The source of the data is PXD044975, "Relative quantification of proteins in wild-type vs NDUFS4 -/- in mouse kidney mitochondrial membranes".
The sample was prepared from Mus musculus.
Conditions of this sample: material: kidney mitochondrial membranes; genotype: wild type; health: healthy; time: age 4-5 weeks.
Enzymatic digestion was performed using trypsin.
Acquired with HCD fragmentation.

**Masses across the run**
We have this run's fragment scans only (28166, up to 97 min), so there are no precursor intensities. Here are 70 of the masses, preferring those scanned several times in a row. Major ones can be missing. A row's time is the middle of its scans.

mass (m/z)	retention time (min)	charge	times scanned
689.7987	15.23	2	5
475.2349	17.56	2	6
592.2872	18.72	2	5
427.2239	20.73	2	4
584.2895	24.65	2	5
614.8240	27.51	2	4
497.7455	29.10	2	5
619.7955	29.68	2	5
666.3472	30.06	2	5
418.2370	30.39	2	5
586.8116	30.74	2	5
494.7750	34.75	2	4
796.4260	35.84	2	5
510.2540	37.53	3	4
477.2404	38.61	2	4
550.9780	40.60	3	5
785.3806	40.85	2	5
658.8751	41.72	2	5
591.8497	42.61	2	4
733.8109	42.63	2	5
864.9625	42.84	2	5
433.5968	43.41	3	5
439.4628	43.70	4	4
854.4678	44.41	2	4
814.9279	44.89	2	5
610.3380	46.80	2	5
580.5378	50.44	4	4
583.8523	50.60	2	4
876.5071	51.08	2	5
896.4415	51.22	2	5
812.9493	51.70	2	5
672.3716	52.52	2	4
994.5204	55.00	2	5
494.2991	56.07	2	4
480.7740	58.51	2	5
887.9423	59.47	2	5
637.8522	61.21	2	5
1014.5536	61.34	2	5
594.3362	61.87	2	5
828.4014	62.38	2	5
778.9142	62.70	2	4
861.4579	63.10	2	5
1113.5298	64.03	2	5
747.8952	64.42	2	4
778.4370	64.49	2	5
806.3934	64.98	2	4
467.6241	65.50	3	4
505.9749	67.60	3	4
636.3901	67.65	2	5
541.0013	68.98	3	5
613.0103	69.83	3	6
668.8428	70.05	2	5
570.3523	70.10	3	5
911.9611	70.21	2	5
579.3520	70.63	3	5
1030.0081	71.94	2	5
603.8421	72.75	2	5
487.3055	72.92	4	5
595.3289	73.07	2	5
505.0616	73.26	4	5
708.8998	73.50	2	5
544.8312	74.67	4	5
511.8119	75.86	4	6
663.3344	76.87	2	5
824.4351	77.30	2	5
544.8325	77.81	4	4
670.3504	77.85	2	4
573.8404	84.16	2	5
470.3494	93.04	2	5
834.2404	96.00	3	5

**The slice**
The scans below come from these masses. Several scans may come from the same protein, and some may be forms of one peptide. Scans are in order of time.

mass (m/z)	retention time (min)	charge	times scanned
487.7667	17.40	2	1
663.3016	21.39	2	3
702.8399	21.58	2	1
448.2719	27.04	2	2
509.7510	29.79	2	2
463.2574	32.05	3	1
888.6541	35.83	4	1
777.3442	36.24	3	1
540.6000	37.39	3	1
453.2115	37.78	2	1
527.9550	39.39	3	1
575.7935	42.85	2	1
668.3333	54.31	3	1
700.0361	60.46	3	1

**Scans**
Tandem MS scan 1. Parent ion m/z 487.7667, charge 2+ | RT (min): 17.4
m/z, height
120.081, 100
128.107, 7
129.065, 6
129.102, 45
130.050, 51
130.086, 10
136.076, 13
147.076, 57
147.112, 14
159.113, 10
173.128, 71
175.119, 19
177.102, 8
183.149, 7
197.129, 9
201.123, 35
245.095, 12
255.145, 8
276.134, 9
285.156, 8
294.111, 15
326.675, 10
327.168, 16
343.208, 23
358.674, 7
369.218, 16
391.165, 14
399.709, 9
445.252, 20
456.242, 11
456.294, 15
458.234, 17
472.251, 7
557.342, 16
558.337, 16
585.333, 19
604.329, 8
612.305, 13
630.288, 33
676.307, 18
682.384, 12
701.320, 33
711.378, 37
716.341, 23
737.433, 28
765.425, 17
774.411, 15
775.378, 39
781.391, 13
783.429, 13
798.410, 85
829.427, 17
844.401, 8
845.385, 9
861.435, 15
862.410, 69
Suggested sequence: LSSELAQAR, medium
From: Radixin (Rdx, P26043), if the peptide is right
Peak identities: {"a2": 173.13, "y1": 175.12, "b2": 201.12, "y4": 445.25, "y5": 558.34, "y7": 774.41, "y8": 861.44}

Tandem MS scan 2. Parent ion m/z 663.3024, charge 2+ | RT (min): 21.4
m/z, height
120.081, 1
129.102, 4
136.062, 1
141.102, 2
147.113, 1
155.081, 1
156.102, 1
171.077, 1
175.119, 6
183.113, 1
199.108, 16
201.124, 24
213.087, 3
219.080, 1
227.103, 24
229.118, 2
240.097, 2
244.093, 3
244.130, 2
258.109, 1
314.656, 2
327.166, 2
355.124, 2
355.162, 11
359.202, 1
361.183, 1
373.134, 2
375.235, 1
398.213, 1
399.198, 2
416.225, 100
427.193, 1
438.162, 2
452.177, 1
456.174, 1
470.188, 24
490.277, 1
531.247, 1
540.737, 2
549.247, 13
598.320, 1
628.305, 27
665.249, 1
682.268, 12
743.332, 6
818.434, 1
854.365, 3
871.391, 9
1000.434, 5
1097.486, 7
Suggested sequence: DIPEQDPDPGSR, high
From: Amino acid transporter heavy chain SLC3A1 (Slc3a1, Q91WV7)
Peak identities: {"int PG": 155.08, "y1": 175.12, "int PE-CO": 199.11, "a2": 201.12, "int DP": 213.09, "int PE": 227.10, "b2": 229.12, "int EQ-H2O": 240.10, "int QD": 244.09, "int EQ": 258.11, "y6²⁺": 314.66, "int EQD-H2O": 355.12, "int PEQ": 355.16, "int EQD": 373.13, "y4-H2O": 398.21, "y4-NH3": 399.20, "y4": 416.23, "y8-H2O²⁺": 427.19, "int QDPD": 456.17, "int PEQD": 470.19, "y5": 531.25, "y10-NH3²⁺": 540.74, "y10²⁺": 549.25, "y6": 628.31, "int PEQDPD": 682.27, "y7": 743.33, "y8-NH3": 854.37, "y8": 871.39, "y9": 1000.43, "y10": 1097.49}

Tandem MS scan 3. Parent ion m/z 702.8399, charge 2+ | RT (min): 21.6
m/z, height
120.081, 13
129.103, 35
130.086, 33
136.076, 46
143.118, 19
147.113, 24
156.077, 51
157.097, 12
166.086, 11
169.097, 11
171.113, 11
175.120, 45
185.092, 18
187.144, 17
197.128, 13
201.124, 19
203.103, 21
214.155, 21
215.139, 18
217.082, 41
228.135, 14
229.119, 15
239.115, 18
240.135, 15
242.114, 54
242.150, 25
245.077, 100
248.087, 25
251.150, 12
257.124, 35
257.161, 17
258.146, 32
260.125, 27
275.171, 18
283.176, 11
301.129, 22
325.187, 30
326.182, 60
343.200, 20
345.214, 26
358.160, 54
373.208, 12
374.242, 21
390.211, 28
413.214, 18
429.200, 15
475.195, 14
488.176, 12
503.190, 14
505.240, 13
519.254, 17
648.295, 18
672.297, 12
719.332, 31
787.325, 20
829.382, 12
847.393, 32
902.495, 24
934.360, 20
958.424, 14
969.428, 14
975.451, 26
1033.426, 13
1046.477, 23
Suggested sequence: SDYHTVNVDVQK, medium
From: Amino acid transporter heavy chain SLC3A1 (Slc3a1, Q91WV7), if the peptide is right
Peak identities: {"y1-H2O": 129.10, "y1-NH3": 130.09, "imm Y": 136.08, "y1": 147.11, "y2-H2O": 257.16, "y2-NH3": 258.15, "y2": 275.17, "y3": 374.24, "a4": 475.20, "b4": 503.19, "y8": 902.50}

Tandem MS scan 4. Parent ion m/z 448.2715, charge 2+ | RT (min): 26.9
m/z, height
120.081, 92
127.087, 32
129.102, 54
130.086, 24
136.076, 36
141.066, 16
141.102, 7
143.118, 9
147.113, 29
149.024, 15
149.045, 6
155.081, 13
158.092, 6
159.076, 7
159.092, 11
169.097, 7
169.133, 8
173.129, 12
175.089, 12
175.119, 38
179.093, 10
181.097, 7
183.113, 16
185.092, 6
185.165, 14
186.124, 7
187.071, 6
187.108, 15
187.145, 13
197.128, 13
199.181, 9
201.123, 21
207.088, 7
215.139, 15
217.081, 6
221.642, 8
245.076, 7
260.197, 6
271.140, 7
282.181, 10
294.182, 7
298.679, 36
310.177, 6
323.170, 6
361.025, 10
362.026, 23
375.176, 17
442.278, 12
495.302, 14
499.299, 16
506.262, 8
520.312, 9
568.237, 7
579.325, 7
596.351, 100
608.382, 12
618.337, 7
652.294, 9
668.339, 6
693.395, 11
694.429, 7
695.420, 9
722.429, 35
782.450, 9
Suggested sequence: ISVPGPAVR, high
From: Succinyl-CoA:glutarate CoA-transferase (Sugct, Q7TNE1)
Peak identities: {"y1-NH3": 158.09, "a2": 173.13, "y1": 175.12, "b2-H2O": 183.11, "b2": 201.12, "y4²⁺": 221.64, "b3-H2O": 282.18, "y6²⁺": 298.68, "int PGPA": 323.17, "y4": 442.28, "y5": 499.30, "y6-NH3": 579.33, "y6": 596.35, "y7": 695.42, "y8": 782.45}

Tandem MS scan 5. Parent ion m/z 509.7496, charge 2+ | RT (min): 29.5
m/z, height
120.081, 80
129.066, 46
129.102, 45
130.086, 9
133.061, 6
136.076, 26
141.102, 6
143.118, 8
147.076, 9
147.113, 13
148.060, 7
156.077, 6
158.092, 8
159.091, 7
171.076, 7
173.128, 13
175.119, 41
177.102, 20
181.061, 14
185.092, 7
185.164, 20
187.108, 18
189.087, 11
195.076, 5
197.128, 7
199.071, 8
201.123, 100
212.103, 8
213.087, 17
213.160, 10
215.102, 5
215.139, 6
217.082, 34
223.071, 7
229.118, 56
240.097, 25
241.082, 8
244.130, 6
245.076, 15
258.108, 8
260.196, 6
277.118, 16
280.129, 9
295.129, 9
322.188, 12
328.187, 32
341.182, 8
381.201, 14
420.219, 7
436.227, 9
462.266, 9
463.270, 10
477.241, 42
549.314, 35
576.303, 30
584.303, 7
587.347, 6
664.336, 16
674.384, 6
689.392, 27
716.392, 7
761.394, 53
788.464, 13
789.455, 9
Suggested sequence: EQPDLNFR, high
From: Amino acid transporter heavy chain SLC3A1 (Slc3a1, Q91WV7)
Peak identities: {"imm F": 120.08, "y1-NH3": 158.09, "y1": 175.12, "b2-H2O": 240.10, "b2-NH3": 241.08, "b2": 258.11, "y2": 322.19, "y6²⁺": 381.20, "y3": 436.23, "y4": 549.31, "y5": 664.34, "y6": 761.39}

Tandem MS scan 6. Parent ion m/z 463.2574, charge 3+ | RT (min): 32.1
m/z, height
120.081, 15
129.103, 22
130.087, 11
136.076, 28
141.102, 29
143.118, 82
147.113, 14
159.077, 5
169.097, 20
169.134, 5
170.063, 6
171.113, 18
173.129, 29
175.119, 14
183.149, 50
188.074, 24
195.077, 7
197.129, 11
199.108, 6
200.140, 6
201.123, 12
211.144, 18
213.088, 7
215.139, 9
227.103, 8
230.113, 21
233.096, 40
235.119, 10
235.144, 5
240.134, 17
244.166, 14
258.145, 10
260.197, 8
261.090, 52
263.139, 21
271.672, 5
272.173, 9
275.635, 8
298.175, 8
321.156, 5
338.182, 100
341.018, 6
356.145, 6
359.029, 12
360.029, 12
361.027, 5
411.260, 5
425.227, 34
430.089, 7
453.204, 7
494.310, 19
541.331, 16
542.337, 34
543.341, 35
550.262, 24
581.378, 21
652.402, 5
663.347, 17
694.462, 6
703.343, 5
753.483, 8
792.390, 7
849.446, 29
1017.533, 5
Suggested sequence: AVSIPAPEEPHLK, high
From: Amino acid transporter heavy chain SLC3A1 (Slc3a1, Q91WV7)
Peak identities: {"y1-H2O": 129.10, "y1-NH3": 130.09, "a2": 143.12, "y1": 147.11, "b2": 171.11, "b3-H2O": 240.13, "b3": 258.15, "y2": 260.20, "int SIP": 298.18, "int PEE": 356.15, "y7²⁺": 425.23, "y4": 494.31, "int PEEPHL": 703.34, "y7": 849.45, "y9": 1017.53}

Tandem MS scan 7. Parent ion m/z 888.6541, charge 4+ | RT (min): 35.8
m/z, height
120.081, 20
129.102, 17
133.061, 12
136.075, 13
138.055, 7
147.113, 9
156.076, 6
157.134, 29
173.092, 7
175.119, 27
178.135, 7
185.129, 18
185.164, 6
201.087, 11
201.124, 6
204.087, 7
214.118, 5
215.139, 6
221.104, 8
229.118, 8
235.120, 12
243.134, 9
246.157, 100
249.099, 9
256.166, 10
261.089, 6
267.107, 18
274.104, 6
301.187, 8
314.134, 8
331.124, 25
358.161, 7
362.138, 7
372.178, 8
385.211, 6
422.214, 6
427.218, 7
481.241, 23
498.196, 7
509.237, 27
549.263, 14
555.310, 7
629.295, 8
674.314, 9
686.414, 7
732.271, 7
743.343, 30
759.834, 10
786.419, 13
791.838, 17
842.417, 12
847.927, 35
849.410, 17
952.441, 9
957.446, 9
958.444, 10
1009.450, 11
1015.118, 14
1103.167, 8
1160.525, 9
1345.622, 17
Suggested sequence: LEEHPGGEEVLREQAGGDATENFEDVGHSTDAR, fairly high
From: Cytochrome b5 (Cyb5a, P56395)
Peak identities: {"imm F": 120.08, "y1": 175.12, "a2": 215.14, "b2": 243.13, "y2": 246.16, "int EEV": 358.16, "b3": 372.18, "a4": 481.24, "b4": 509.24, "y5": 549.26, "y7": 743.34, "y8": 842.42, "b18²⁺": 952.44, "y9": 957.45, "y9 M+1": 958.44, "y29³⁺": 1015.12}

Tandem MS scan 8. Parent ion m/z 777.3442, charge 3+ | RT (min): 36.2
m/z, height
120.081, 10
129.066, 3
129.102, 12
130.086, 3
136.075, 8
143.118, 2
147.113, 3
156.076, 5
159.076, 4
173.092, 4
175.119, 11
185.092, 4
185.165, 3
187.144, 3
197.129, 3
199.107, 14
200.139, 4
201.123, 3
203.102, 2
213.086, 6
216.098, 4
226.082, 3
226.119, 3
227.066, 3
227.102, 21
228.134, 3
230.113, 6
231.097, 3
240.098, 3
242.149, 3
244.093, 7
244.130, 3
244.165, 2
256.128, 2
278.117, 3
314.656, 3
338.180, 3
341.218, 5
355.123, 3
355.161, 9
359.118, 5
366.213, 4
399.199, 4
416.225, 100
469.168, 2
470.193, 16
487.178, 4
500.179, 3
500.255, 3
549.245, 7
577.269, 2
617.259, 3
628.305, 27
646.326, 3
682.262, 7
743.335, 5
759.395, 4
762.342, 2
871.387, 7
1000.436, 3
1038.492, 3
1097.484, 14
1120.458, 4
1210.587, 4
Compared with scan 2, this peptide measures about 1004.42 Da heavier. Recurring here: scan 2's y4, y6, y6²⁺, y7, y8, y9, y10 and y10²⁺.
Suggested sequence: TNN(deam)GFVQNEDIPEQDPDPGSR, fairly high
From: Amino acid transporter heavy chain SLC3A1 (Slc3a1, Q91WV7)
Peak identities: {"imm F": 120.08, "y1": 175.12, "int DP-CO": 185.09, "int PE-CO": 199.11, "int VQ-CO": 200.14, "int DP": 213.09, "b2": 216.10, "int NE-H2O": 226.08, "int PE": 227.10, "int VQ": 228.13, "int NE": 244.09, "y6²⁺": 314.66, "int PEQ": 355.16, "int NED": 359.12, "y4-NH3": 399.20, "y4": 416.23, "int QNED": 487.18, "y10²⁺": 549.25, "b6-NH3": 617.26, "y6": 628.31, "y7": 743.34, "b7": 762.34, "y8": 871.39, "y9": 1000.44, "y10": 1097.48, "b10": 1120.46}

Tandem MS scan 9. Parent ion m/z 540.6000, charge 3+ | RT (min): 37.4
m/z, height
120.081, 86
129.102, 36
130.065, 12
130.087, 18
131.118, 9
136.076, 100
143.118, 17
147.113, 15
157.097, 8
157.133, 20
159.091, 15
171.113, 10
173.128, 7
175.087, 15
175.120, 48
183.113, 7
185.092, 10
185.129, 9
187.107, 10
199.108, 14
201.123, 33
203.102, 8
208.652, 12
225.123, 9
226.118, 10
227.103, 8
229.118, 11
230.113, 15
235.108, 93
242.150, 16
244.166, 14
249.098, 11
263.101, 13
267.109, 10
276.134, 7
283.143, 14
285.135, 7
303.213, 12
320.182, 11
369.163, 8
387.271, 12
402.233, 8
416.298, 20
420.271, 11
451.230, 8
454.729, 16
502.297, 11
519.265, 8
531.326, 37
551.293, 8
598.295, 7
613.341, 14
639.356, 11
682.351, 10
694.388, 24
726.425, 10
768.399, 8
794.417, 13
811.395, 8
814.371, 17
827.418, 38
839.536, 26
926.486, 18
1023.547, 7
Suggested sequence: DFTTTQVGMHDIVR, high
From: Amino acid transporter heavy chain SLC3A1 (Slc3a1, Q91WV7)
Peak identities: {"imm F": 120.08, "y1": 175.12, "a2": 235.11, "b2": 263.10, "y5²⁺": 320.18, "y3": 387.27, "y4": 502.30, "y9-NH3²⁺": 519.27, "y5": 639.36, "y7": 827.42, "y8": 926.49}

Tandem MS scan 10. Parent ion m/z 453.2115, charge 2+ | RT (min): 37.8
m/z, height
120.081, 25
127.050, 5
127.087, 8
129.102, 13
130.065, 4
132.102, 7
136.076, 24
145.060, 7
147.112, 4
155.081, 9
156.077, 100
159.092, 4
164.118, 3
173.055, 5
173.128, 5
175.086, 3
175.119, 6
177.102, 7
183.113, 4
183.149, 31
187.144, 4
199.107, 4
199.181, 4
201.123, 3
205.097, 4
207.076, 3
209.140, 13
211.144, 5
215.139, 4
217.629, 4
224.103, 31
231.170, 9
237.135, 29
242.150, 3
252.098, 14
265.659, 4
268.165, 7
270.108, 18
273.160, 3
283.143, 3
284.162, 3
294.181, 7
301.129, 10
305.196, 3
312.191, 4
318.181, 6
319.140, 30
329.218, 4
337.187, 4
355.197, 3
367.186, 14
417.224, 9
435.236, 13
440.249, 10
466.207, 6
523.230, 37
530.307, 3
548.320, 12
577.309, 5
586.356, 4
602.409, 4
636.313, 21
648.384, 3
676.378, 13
Suggested sequence: DGPLGFYH, high
From: Mitochondrial ornithine transporter 1 (Slc25a15, Q9WVD5)
Peak identities: {"imm F": 120.08, "int GP-CO": 127.09, "imm Y": 136.08, "a2": 145.06, "int GP": 155.08, "y1": 156.08, "b2": 173.06, "int GF-CO": 177.10, "int PL-CO": 183.15, "int GF": 205.10, "int PL": 211.14, "b3-H2O": 252.10, "int GPL": 268.17, "b3": 270.11, "y2-H2O": 301.13, "int LGF": 318.18, "y2": 319.14, "y6²⁺": 367.19, "y3": 466.21, "y4": 523.23, "y5": 636.31}

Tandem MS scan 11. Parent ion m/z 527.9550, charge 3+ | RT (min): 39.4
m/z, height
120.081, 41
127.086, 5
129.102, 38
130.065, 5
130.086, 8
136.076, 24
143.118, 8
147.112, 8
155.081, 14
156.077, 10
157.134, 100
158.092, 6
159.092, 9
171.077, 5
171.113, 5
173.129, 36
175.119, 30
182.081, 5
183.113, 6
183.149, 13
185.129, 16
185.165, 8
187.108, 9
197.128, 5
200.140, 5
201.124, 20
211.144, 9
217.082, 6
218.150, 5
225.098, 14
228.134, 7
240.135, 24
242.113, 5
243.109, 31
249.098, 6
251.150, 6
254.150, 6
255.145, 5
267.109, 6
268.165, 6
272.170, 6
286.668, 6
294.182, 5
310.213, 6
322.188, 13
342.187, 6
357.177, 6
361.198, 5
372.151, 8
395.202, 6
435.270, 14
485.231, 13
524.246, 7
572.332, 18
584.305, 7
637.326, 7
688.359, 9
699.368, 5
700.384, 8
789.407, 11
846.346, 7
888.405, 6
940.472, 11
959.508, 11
Suggested sequence: AISLEKGEGLVLEHS, fairly high
From: Amino acid transporter heavy chain SLC3A1 (Slc3a1, Q91WV7)
Peak identities: {"a2": 157.13, "b2": 185.13, "y2-H2O": 225.10, "y2": 243.11, "b3-H2O": 254.15, "int GEGL": 357.18, "y3": 372.15, "y4": 485.23, "y5": 584.31, "y13²⁺": 699.37, "y9": 940.47}

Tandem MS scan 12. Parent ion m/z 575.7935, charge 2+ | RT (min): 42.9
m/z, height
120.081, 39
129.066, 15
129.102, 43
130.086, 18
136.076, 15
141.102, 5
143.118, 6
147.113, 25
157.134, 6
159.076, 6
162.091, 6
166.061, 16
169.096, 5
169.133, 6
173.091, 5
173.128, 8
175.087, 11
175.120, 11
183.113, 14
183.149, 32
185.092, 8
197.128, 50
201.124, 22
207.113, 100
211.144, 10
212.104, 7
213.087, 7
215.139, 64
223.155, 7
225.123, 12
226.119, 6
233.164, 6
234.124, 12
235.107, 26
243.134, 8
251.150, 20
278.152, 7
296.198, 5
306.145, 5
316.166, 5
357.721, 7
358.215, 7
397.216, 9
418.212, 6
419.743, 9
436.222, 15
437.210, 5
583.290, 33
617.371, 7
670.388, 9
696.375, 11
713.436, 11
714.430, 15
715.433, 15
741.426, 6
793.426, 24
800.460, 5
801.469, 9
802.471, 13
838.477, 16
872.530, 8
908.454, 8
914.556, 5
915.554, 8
Suggested sequence: EIDPIFGTMK, high
From: Amino acid transporter heavy chain SLC3A1 (Slc3a1, Q91WV7)
Peak identities: {"imm F": 120.08, "y1-H2O": 129.10, "y1-NH3": 130.09, "y1": 147.11, "a2": 215.14, "b2-H2O": 225.12, "b2": 243.13, "y2": 278.15, "int FGT": 306.15, "y7²⁺": 397.22, "y4-H2O": 418.21, "y4": 436.22, "y5": 583.29, "y6": 696.38, "y7": 793.43, "y8": 908.45}

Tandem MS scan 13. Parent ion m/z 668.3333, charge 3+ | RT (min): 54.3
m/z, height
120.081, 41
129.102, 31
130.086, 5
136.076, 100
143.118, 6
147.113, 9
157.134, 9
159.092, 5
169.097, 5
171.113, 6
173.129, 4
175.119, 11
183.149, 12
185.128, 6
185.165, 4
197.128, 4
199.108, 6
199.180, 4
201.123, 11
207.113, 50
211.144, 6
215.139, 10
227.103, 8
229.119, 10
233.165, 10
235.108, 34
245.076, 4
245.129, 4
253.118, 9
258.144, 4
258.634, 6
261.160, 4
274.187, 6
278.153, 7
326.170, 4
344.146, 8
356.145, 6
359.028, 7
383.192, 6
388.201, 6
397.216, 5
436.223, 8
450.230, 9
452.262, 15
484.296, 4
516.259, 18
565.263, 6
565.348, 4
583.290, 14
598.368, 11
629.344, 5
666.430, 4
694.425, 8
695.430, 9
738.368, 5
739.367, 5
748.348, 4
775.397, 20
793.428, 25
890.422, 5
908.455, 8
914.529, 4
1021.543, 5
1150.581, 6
Compared with scan 12, the neutral mass is about 852.41 Da heavier. Shared peaks include that scan's y1, y2, y4, y5, y7, y7²⁺ and y8.
Suggested sequence: YAVEDFKEIDPIFGTMK, high
From: Amino acid transporter heavy chain SLC3A1 (Slc3a1, Q91WV7)
Peak identities: {"imm F": 120.08, "y1-H2O": 129.10, "y1-NH3": 130.09, "imm Y": 136.08, "int AV-CO": 143.12, "y1": 147.11, "int AV": 171.11, "int PI-CO": 183.15, "int VE-CO": 201.12, "a2": 207.11, "int PI": 211.14, "int VE": 229.12, "int IF-CO": 233.17, "b2": 235.11, "int ED": 245.08, "int KE": 258.14, "int IF": 261.16, "y2": 278.15, "int IDP": 326.17, "int VED": 344.15, "y7²⁺": 397.22, "y4": 436.22, "y5": 583.29, "y7": 793.43, "y8": 908.46, "y9": 1021.54, "y10": 1150.58}

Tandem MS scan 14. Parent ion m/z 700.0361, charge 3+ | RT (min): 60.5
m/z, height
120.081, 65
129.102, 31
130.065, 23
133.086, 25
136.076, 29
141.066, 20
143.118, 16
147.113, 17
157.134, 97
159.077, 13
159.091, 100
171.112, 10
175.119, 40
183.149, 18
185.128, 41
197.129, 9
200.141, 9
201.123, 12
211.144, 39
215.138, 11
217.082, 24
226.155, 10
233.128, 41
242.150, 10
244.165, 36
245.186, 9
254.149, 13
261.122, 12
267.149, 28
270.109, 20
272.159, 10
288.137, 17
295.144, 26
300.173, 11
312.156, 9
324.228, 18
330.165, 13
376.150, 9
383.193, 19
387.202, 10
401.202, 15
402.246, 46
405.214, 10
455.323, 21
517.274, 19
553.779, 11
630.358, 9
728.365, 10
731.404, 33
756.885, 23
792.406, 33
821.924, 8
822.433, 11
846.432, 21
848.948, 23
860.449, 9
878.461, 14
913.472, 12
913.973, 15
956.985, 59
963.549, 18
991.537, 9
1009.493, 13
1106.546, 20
Suggested sequence: GVDALGLNIYEHDDKLTPK, medium
From: Radixin (Rdx, P26043), if the peptide is right
Peak identities: {"a2": 129.10, "imm Y": 136.08, "y1": 147.11, "y2-H2O": 226.16, "y2": 244.17, "y14²⁺": 821.92, "y14²⁺ M+1": 822.43, "y15²⁺": 878.46}

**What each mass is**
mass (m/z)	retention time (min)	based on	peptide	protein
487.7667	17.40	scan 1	LSSELAQAR (uncertain)	Rdx, if the peptide is right
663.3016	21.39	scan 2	DIPEQDPDPGSR	Slc3a1
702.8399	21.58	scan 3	SDYHTVNVDVQK (uncertain)	Slc3a1, if the peptide is right
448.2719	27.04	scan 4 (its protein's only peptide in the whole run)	ISVPGPAVR	Sugct (rests on one peptide)
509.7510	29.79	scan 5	EQPDLNFR	Slc3a1
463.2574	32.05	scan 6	AVSIPAPEEPHLK	Slc3a1
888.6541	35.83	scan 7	LEEHPGGEEVLREQAGGDATENFEDVGHSTDAR	Cyb5a
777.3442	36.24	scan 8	TNN(deam)GFVQNEDIPEQDPDPGSR	Slc3a1
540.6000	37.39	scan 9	DFTTTQVGMHDIVR	Slc3a1
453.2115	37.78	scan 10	DGPLGFYH	Slc25a15
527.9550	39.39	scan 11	AISLEKGEGLVLEHS	Slc3a1
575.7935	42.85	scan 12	EIDPIFGTMK	Slc3a1
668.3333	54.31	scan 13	YAVEDFKEIDPIFGTMK	Slc3a1
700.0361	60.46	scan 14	GVDALGLNIYEHDDKLTPK (uncertain)	Rdx, if the peptide is right

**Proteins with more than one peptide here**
- Scans 2, 5, 6, 8, 9, 11, 12 and 13: 8 peptides of Amino acid transporter heavy chain SLC3A1 (Slc3a1, Q91WV7). These scans cover residues 20-40, 47-59, 174-190, 280-287, 348-361 and 637-651 of its 685 residues. Scan 3 may belong here too.